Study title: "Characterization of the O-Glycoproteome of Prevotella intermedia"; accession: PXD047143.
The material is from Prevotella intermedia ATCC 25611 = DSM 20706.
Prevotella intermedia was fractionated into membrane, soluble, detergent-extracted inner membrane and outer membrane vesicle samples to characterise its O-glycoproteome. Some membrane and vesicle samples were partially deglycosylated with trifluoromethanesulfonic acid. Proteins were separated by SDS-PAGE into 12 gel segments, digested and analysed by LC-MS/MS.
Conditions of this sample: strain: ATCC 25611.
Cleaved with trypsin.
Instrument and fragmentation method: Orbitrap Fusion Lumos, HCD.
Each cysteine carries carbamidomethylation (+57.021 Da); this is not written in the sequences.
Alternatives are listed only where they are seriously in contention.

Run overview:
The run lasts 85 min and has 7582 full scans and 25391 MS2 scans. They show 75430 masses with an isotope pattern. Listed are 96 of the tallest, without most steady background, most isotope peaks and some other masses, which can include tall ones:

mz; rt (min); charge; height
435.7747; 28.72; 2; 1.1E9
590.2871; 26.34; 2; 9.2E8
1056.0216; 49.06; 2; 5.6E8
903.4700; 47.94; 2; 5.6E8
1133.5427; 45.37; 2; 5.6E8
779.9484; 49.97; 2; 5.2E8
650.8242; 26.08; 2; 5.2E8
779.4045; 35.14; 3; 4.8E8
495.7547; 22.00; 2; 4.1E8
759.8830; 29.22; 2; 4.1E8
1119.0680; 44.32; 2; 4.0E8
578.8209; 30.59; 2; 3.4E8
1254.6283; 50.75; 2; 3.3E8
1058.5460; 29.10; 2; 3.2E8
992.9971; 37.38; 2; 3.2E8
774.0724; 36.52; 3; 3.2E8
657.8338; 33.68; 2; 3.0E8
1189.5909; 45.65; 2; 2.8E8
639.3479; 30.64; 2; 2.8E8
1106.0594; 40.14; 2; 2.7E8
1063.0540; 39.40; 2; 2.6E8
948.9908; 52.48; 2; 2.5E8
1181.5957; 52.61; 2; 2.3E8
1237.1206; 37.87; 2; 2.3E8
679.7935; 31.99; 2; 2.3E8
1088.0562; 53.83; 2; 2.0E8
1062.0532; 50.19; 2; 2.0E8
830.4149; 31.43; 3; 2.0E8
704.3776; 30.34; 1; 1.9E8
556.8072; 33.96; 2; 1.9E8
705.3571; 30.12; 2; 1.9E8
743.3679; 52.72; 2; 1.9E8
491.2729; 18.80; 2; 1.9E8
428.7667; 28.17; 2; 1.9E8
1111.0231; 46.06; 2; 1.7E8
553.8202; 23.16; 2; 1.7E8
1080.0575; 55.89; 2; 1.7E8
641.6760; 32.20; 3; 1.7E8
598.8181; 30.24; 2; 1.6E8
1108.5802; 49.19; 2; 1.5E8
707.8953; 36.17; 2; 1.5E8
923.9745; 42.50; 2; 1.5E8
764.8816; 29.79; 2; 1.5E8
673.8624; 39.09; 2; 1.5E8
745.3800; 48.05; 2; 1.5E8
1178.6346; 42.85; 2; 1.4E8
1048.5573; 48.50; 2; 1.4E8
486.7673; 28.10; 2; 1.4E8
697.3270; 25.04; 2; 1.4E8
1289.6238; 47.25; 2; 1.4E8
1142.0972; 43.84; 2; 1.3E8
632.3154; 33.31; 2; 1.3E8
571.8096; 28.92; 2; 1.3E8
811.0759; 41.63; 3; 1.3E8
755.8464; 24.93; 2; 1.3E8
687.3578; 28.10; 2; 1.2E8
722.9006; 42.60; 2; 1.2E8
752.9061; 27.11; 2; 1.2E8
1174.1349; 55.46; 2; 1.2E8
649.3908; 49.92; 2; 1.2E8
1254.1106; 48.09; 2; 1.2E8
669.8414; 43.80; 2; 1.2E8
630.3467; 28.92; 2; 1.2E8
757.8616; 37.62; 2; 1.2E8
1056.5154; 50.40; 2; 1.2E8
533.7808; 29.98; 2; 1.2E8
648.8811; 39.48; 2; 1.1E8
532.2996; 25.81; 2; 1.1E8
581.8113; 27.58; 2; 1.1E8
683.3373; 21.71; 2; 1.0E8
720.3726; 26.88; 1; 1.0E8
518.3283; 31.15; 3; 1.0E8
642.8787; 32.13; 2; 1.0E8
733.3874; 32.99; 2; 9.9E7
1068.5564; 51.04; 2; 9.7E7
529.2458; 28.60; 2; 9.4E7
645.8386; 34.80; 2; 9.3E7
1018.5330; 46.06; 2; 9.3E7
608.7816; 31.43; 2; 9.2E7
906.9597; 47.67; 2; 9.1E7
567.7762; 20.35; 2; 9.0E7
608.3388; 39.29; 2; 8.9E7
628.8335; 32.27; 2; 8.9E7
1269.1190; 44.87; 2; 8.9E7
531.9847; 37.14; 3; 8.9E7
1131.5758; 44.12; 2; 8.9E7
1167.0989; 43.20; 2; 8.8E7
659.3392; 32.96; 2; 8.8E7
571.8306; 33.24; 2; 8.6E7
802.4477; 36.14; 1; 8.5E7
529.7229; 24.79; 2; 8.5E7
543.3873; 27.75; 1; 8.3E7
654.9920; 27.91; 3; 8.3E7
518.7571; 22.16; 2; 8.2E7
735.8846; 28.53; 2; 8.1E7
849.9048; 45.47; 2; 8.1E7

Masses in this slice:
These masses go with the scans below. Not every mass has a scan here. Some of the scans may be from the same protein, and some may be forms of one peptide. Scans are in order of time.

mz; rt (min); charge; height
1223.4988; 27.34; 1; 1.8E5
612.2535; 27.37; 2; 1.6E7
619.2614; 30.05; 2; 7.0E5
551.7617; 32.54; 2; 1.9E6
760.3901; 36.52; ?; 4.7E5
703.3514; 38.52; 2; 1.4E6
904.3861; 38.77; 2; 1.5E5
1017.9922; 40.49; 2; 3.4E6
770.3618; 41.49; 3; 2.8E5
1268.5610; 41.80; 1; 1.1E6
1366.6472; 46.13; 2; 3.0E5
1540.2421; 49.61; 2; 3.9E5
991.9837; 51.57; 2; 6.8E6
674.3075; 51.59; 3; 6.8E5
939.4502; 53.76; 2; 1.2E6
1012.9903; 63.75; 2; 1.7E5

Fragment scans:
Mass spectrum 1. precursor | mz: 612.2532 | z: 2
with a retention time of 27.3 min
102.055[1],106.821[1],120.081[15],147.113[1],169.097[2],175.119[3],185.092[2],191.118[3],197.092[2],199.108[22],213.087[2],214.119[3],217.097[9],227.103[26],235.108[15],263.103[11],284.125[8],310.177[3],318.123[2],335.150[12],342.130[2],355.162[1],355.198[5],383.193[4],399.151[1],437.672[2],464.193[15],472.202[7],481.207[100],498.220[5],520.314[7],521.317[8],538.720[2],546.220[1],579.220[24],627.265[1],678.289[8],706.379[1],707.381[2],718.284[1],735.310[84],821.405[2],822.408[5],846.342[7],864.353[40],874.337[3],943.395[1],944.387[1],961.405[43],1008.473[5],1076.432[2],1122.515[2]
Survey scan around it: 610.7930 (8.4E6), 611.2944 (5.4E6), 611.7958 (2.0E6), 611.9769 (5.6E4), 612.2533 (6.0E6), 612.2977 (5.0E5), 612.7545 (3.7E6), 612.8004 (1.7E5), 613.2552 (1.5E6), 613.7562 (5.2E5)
Putative peptide: FDPEGVDECR - 0.99
Assignments: 175.12 y1, 335.15 y2, 464.19 y3, 579.22 y4, 678.29 y5, 735.31 y6, 864.35 y7, 961.41 y8, 481.21 y8(2+), 1076.43 y9, 538.72 y9(2+), 263.10 b2, 546.22 b5, 318.12 y2-NH3, 718.28 y6-NH3, 846.34 y7-H2O, 943.40 y8-H2O, 944.39 y8-NH3, 472.20 y8-H2O(2+), 235.11 a2, 185.09 int(DP-CO), 199.11 int(PE-CO), 213.09 int(DP), 227.10 int(PE), 284.13 int(PEG), 342.13 int(DPE), 383.19 int(PEGV), 399.15 int(DPEG), 498.22 int(PEGVD), 627.27 int(PEGVDE), 102.06 imm(E), 120.08 imm(F)

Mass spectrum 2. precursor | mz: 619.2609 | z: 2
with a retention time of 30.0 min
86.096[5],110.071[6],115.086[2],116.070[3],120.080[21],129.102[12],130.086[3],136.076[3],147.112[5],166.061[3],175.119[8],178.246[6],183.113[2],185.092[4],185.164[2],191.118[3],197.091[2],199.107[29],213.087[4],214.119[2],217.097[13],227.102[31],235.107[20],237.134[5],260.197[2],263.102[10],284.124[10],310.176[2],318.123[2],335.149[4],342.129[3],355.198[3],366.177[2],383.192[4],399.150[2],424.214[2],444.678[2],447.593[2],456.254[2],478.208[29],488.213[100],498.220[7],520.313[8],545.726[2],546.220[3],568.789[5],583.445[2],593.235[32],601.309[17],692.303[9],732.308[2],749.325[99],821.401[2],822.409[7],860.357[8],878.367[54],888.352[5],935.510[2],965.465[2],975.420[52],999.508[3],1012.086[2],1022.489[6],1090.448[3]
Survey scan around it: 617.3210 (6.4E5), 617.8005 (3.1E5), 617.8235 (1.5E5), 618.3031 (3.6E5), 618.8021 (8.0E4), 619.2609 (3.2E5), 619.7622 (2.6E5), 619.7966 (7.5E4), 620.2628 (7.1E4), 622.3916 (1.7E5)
Against scan 1, the neutral mass is about 14.02 Da heavier. Shared peaks include scan 1's b2, b5, y1 and y2. Moved by the same mass: that scan's y3 to 478.21, y4 to 593.24, y5 to 692.30, y6 to 749.33, y7 to 878.37.
Putative peptide: FDPEGVDE(me)CR - 0.90
Assignments: 175.12 y1, 335.15 y2, 478.21 y3, 593.24 y4, 692.30 y5, 749.33 y6, 878.37 y7, 975.42 y8, 488.21 y8(2+), 1090.45 y9, 545.73 y9(2+), 263.10 b2, 546.22 b5, 318.12 y2-NH3, 860.36 y7-H2O, 235.11 a2, 185.09 int(DP-CO), 199.11 int(PE-CO), 213.09 int(DP), 227.10 int(PE), 284.12 int(PEG), 342.13 int(DPE), 383.19 int(PEGV), 399.15 int(DPEG), 498.22 int(PEGVD), 120.08 imm(F)

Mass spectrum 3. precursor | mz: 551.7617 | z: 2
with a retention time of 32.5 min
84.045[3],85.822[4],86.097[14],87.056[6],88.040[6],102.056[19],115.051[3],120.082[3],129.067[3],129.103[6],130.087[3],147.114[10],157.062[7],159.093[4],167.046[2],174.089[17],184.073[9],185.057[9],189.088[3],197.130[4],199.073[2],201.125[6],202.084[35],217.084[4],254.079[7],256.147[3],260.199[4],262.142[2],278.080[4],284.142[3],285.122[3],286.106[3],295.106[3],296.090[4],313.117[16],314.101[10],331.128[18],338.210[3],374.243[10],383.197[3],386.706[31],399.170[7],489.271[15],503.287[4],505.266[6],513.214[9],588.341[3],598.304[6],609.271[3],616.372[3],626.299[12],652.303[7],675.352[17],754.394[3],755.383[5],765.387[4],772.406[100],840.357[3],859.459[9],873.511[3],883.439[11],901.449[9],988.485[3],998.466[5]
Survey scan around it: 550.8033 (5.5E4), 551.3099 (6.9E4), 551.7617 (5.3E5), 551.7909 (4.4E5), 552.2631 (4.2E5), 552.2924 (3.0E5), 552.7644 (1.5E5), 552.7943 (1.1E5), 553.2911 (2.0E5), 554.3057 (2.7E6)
Putative peptide: NSEPWDNLK - 0.99
Assignments: 147.11 y1, 260.20 y2, 374.24 y3, 489.27 y4, 675.35 y5, 772.41 y6, 386.71 y6(2+), 901.45 y7, 988.49 y8, 202.08 b2, 331.13 b3, 129.10 y1-H2O, 130.09 y1-NH3, 754.39 y6-H2O, 755.38 y6-NH3, 883.44 y7-H2O, 184.07 b2-H2O, 185.06 b2-NH3, 313.12 b3-H2O, 314.10 b3-NH3, 87.06 a1, 174.09 a2, 189.09 int(SE-CO), 199.07 int(SE-H2O), 217.08 int(SE), 256.15 int(PW-CO), 284.14 int(PW), 399.17 int(PWD), 513.21 int(PWDN), 626.30 int(PWDNL), 84.05 imm(E-H2O), 86.10 imm(L/I), 88.04 imm(D), 102.06 imm(E), 159.09 imm(W)

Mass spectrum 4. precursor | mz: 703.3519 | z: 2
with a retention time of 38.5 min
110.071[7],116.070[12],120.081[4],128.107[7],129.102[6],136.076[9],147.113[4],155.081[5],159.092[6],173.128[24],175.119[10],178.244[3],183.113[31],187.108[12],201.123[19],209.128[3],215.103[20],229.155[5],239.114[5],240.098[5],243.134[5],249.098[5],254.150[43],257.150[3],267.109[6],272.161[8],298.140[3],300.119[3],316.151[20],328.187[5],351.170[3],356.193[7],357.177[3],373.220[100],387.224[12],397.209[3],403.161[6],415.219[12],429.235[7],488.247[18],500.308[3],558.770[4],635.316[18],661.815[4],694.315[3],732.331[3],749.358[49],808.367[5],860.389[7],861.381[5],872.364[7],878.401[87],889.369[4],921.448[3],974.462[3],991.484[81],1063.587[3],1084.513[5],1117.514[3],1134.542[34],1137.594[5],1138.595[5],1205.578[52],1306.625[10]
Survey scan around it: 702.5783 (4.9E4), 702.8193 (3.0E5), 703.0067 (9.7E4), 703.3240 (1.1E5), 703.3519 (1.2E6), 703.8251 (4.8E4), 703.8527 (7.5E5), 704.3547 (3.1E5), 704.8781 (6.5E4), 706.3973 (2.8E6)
Putative peptide: VTAE(me)LENFDPTR - 0.90
Assignments: 175.12 y1, 373.22 y3, 488.25 y4, 635.32 y5, 749.36 y6, 878.40 y7, 991.48 y8, 1134.54 y9, 1205.58 y10, 1306.63 y11, 201.12 b2, 272.16 b3, 415.22 b4, 356.19 y3-NH3, 732.33 y6-NH3, 860.39 y7-H2O, 861.38 y7-NH3, 974.46 y8-NH3, 1117.51 y9-NH3, 558.77 y9-H2O(2+), 183.11 b2-H2O, 254.15 b3-H2O, 397.21 b4-H2O, 173.13 a2, 387.22 a4, 187.11 int(AE(me)-CO), 215.10 int(AE(me)), 229.16 int(E(me)L-CO), 243.13 int(LE), 257.15 int(E(me)L), 298.14 int(TAE(me)-H2O), 316.15 int(TAE(me)), 328.19 int(AE(me)L), 357.18 int(LEN), 429.24 int(TAE(me)L), 120.08 imm(F)

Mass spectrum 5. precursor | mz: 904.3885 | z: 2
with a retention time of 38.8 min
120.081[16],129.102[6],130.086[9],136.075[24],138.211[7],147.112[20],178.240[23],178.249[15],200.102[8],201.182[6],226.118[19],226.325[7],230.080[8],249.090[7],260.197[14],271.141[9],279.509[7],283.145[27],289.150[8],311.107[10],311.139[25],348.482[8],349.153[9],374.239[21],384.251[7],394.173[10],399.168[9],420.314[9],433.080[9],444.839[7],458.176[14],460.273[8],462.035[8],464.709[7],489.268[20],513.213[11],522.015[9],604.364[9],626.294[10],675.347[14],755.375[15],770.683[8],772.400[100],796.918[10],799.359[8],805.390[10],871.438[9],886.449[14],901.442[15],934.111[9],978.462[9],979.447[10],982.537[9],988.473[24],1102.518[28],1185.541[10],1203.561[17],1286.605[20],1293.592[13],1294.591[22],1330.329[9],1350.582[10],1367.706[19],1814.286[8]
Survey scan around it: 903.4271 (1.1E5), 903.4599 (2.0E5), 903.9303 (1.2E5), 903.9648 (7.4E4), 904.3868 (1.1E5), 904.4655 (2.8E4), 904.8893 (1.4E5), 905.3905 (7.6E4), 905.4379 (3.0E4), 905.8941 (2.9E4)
Relative to scan 3, this peptide measures about 705.25 Da heavier. Recurring here: that scan's y1, y2, y3, y4, y5, y6, y7 and y8.
Putative peptide: FYM(ox)M(ox)TNSEPWDNLK - 0.99
Assignments: 147.11 y1, 260.20 y2, 374.24 y3, 489.27 y4, 675.35 y5, 772.40 y6, 901.44 y7, 988.47 y8, 1102.52 y9, 1203.56 y10, 311.14 b2, 458.18 b3, 129.10 y1-H2O, 130.09 y1-NH3, 755.38 y6-NH3, 1286.61 y11-CH4SO, 394.17 b3-CH4SO, 283.15 a2, 249.09 int(M(ox)T), 311.11 int(YM(ox)), 399.17 int(PWD), 513.21 int(PWDN), 626.29 int(PWDNL), 120.08 imm(F), 136.08 imm(Y)

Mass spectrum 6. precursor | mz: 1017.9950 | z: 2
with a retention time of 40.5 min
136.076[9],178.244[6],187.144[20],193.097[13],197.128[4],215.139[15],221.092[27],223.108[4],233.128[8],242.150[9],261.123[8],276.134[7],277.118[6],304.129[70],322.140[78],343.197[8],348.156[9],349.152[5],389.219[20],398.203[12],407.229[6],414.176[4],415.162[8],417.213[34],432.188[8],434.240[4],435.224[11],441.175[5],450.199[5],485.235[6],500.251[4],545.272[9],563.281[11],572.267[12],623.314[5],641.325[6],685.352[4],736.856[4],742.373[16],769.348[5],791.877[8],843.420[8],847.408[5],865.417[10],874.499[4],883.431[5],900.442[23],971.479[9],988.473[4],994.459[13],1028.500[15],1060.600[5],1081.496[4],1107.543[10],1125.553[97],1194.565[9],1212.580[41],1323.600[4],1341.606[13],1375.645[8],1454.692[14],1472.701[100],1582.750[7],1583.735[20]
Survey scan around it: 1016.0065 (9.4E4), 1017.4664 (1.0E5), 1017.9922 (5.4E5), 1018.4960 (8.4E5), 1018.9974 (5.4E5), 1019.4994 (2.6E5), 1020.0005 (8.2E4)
Putative peptide: GYTIQPYSPGAGTGLSSHEL - 0.99
Assignments: 398.20 y3, 485.24 y4, 572.27 y5, 685.35 y6, 742.37 y7, 843.42 y8, 900.44 y9, 971.48 y10, 1028.50 y11, 1125.55 y12, 1212.58 y13, 1375.65 y14, 1472.70 y15, 736.86 y15(2+), 221.09 b2, 322.14 b3, 435.22 b4, 563.28 b5, 1107.54 y12-H2O, 1194.57 y13-H2O, 1454.69 y15-H2O, 1582.75 y16-H2O, 1583.74 y16-NH3, 791.88 y16-H2O(2+), 304.13 b3-H2O, 417.21 b4-H2O, 545.27 b5-H2O, 193.10 a2, 407.23 a4, 187.14 int(TI-CO), 197.13 int(TI-H2O), 215.14 int(TI), 233.13 int(PY-CO), 242.15 int(IQ), 261.12 int(PY), 343.20 int(TIQ), 348.16 int(PYS), 441.18 int(SSHE), 136.08 imm(Y)

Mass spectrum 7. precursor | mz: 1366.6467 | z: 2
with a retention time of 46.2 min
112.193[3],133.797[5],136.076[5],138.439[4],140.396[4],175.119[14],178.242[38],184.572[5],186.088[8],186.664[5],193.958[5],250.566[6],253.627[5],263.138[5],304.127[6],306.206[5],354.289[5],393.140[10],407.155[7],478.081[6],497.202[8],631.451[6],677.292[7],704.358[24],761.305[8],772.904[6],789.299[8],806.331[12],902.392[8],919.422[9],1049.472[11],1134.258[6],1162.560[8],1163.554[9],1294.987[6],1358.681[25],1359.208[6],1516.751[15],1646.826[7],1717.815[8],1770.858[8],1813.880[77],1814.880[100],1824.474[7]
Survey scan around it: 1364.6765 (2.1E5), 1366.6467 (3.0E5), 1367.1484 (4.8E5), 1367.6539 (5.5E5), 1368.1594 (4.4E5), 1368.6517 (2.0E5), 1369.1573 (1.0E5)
Putative peptide: ANVDNYEIPAEGTPVLTEDATEIDR - 0.90
Assignments: 175.12 y1, 704.36 y6, 1049.47 y9, 1162.56 y10, 1358.68 y12, 1516.75 y14, 1813.88 y17, 186.09 b2, 677.29 b6, 806.33 b7, 919.42 b8, 497.20 b5-NH3, 789.30 b7-NH3, 902.39 b8-NH3, 393.14 int(DNY), 407.16 int(NYE), 136.08 imm(Y), 1163.55 y10+i, 1814.88 y17+i

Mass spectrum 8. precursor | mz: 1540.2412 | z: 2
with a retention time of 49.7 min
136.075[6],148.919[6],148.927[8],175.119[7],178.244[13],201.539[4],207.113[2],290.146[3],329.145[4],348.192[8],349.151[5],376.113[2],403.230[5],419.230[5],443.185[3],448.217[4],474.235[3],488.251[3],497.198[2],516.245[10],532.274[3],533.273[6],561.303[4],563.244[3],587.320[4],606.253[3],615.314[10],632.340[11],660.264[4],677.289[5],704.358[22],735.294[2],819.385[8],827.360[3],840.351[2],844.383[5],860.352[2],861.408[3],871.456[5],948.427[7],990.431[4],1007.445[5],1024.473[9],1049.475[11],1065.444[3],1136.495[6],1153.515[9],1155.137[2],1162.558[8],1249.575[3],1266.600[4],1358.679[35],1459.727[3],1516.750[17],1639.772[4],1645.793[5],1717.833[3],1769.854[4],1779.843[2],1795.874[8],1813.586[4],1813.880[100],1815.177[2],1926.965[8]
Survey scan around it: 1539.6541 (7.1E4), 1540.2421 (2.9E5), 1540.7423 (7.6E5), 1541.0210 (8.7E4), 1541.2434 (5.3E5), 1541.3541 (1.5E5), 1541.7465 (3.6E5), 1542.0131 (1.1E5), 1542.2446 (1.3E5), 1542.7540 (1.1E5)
Relative to scan 7, this peptide measures about 347.19 Da heavier. Recurring here: scan 7's y1, y6, y9, y10, y12, y14 and y17. Shifted by that mass: that scan's b2 to 533.27 (b5 here), b6 to 1024.47 (b9 here), b7 to 1153.52 (b10 here), b8 to 1266.60 (b11 here).
Putative peptide: ALYANVDNYEIPAEGTPVLTEDATEIDR - 0.99
Assignments: 175.12 y1, 290.15 y2, 403.23 y3, 532.27 y4, 704.36 y6, 819.39 y7, 948.43 y8, 1049.48 y9, 1162.56 y10, 1358.68 y12, 1459.73 y13, 1516.75 y14, 1645.79 y15, 1813.88 y17, 1926.97 y18, 348.19 b3, 419.23 b4, 533.27 b5, 632.34 b6, 861.41 b8, 1024.47 b9, 1153.52 b10, 1266.60 b11, 1795.87 y17-H2O, 516.25 b5-NH3, 615.31 b6-NH3, 844.38 b8-NH3, 1007.45 b9-NH3, 1136.50 b10-NH3, 1249.58 b11-NH3, 329.15 int(NVD), 349.15 int(YAN), 443.19 int(NVDN), 448.22 int(YANV), 136.08 imm(Y)

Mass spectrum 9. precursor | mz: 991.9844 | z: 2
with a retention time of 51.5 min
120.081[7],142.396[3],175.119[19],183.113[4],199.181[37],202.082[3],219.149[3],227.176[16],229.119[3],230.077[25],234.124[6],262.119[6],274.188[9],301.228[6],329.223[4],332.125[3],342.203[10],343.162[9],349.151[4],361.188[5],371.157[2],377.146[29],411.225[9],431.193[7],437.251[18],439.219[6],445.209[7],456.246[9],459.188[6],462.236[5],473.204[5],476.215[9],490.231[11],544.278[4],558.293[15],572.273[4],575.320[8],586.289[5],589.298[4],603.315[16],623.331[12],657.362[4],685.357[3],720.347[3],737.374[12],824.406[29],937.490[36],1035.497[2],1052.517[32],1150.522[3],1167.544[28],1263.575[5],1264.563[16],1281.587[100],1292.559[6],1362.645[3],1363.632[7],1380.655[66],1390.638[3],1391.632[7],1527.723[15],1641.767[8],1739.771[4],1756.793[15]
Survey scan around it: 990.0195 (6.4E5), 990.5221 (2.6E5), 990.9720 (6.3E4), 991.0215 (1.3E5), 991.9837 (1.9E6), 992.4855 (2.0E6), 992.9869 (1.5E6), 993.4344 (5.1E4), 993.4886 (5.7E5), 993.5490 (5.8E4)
Putative peptide: LIDNFVNDDLSNWYVR - 0.99
Assignments: 175.12 y1, 274.19 y2, 437.25 y3, 623.33 y4, 737.37 y5, 824.41 y6, 937.49 y7, 1052.52 y8, 1167.54 y9, 1281.59 y10, 1380.66 y11, 1527.72 y12, 1641.77 y13, 1756.79 y14, 227.18 b2, 342.20 b3, 456.25 b4, 603.32 b5, 720.35 y5-NH3, 1035.50 y8-NH3, 1150.52 y9-NH3, 1263.58 y10-H2O, 1264.56 y10-NH3, 1362.65 y11-H2O, 1363.63 y11-NH3, 1739.77 y14-NH3, 439.22 b4-NH3, 586.29 b5-NH3, 685.36 b6-NH3, 199.18 a2, 575.32 a5, 202.08 int(SN), 229.12 int(ID), 230.08 int(DN), 234.12 int(NF-CO), 262.12 int(NF), 343.16 int(IDN), 361.19 int(NFV), 377.15 int(DNF), 476.22 int(DNFV), 490.23 int(IDNF), 120.08 imm(F)

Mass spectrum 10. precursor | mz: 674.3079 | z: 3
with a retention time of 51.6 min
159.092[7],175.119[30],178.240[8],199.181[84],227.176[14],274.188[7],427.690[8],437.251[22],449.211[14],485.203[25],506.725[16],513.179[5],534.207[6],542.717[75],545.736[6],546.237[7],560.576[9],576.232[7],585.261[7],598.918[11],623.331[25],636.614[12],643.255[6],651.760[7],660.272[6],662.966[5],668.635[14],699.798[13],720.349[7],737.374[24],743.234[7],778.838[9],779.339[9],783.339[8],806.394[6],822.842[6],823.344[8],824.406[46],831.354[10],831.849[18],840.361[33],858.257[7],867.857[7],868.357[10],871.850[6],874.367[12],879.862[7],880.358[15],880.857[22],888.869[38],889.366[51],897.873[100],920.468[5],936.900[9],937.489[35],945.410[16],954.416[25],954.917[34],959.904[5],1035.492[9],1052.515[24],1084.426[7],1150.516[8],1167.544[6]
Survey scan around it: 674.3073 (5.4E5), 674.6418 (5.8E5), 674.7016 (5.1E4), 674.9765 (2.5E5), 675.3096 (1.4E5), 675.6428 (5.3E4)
Compared with scan 9, the neutral mass is about 37.95 Da heavier. The peaks in common include that scan's y1, y2, y3, y4, y5, y6, y7 and y8.
Putative peptide: LIDNFVNDDLSNWYVR, carrying a calcium ion in place of two protons (+37.947 Da) at an undetermined site - 0.90
Assignments: 175.12 y1, 274.19 y2, 437.25 y3, 623.33 y4, 737.37 y5, 824.41 y6, 937.49 y7, 1052.52 y8, 660.27 y10(2+), 783.34 y12(2+), 840.36 y13(2+), 560.58 y13(3+), 897.87 y14(2+), 598.92 y14(3+), 954.42 y15(2+), 636.61 y15(3+), 227.18 b2, 1084.43 b9, 720.35 y5-NH3, 806.39 y6-H2O, 920.47 y7-NH3, 1035.49 y8-NH3, 651.76 y10-NH3(2+), 831.35 y13-H2O(2+), 831.85 y13-NH3(2+), 888.87 y14-H2O(2+), 889.37 y14-NH3(2+), 945.41 y15-H2O(2+), 199.18 a2, 668.64 p-NH3(3+), 159.09 imm(W), 954.92 y15(2+)+i

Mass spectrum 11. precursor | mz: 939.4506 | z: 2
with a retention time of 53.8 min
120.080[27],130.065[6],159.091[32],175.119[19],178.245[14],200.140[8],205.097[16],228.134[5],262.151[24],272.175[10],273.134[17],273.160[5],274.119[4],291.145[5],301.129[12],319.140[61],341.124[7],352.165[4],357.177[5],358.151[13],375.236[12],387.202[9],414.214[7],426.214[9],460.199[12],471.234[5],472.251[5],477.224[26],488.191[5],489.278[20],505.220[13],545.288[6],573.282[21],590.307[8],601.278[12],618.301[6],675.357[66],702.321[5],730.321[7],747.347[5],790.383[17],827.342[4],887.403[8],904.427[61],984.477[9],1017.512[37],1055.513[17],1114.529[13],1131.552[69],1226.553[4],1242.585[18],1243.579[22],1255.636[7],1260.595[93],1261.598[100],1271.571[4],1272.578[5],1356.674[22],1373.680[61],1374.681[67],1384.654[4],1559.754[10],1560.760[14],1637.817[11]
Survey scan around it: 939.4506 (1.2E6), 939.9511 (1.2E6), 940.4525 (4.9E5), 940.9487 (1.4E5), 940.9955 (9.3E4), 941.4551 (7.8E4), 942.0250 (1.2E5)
Putative peptide: FGNWLENLNDWNLSR - 0.99
Assignments: 175.12 y1, 262.15 y2, 375.24 y3, 489.28 y4, 675.36 y5, 790.38 y6, 904.43 y7, 1017.51 y8, 1131.55 y9, 1260.60 y10, 1373.68 y11, 1559.75 y12, 205.10 b2, 319.14 b3, 505.22 b4, 618.30 b5, 747.35 b6, 472.25 y4-NH3, 887.40 y7-NH3, 1114.53 y9-NH3, 1242.59 y10-H2O, 1243.58 y10-NH3, 301.13 b3-H2O, 488.19 b4-NH3, 601.28 b5-NH3, 730.32 b6-NH3, 291.15 a3, 477.22 a4, 590.31 a5, 200.14 int(NL-CO), 228.13 int(NL), 357.18 int(LEN), 358.15 int(GNW), 414.21 int(NWL), 471.23 int(GNWL), 120.08 imm(F), 159.09 imm(W), 1261.60 y10+i, 1374.68 y11+i, 1560.76 y12+i

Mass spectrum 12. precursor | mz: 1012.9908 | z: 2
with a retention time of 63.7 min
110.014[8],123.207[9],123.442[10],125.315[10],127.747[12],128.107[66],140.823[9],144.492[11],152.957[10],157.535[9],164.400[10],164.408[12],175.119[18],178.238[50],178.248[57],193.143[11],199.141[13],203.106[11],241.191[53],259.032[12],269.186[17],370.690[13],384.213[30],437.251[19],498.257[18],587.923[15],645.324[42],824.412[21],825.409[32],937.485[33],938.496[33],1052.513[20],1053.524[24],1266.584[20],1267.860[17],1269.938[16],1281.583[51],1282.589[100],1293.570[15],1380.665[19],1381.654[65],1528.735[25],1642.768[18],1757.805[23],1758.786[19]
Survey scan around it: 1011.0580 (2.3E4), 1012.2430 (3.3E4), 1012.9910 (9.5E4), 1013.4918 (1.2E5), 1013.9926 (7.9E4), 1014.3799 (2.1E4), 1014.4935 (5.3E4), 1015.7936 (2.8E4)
Against scan 9, the neutral mass is about 42.01 Da heavier. The peaks in common include scan 9's y1, y3, y6, y7, y8, y10 and y11. Shifted by that mass: that scan's b2 to 269.19, b3 to 384.21, b4 to 498.26, b5 to 645.32.
Putative peptide: (ac)-LIDNFVNDDLSNWYVR - 0.85; else something unlisted - 0.15
Assignments: 175.12 y1, 437.25 y3, 824.41 y6, 937.49 y7, 1052.51 y8, 1281.58 y10, 1380.67 y11, 269.19 b2, 384.21 b3, 498.26 b4, 645.32 b5, 128.11 a1, 241.19 a2, 938.50 y7+i, 1053.52 y8+i

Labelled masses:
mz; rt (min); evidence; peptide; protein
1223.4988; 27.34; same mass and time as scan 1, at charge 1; FDPEGVDECR; ileS
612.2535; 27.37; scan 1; FDPEGVDECR; ileS
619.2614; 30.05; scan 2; FDPEGVDE(me)CR; ileS
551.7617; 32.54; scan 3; NSEPWDNLK; ileS
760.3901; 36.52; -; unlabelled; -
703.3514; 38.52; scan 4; VTAE(me)LENFDPTR; ileS
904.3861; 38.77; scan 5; FYM(ox)M(ox)TNSEPWDNLK; ileS
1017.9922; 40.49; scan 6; GYTIQPYSPGAGTGLSSHEL; ileS
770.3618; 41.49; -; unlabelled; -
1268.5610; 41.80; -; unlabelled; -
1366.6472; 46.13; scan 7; ANVDNYEIPAEGTPVLTEDATEIDR; ileS
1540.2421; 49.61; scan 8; ALYANVDNYEIPAEGTPVLTEDATEIDR; ileS
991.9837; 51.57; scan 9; LIDNFVNDDLSNWYVR; ileS
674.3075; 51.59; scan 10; LIDNFVNDDLSNWYVR plus a calcium ion in place of two protons (+37.947 Da), site not determined; ileS
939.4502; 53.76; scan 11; FGNWLENLNDWNLSR; ileS
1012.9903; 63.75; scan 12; (ac)-LIDNFVNDDLSNWYVR; ileS

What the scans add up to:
- Scans 1, 2, 3, 4, 5, 6, 7, 8, 9, 10, 11 and 12: 9 peptides of Isoleucine--tRNA ligase (ileS, A0A2M8TJS0). These scans cover residues 182-201, 568-582, 801-824, 839-866, 879-890 and 894-909 of its 1222 residues.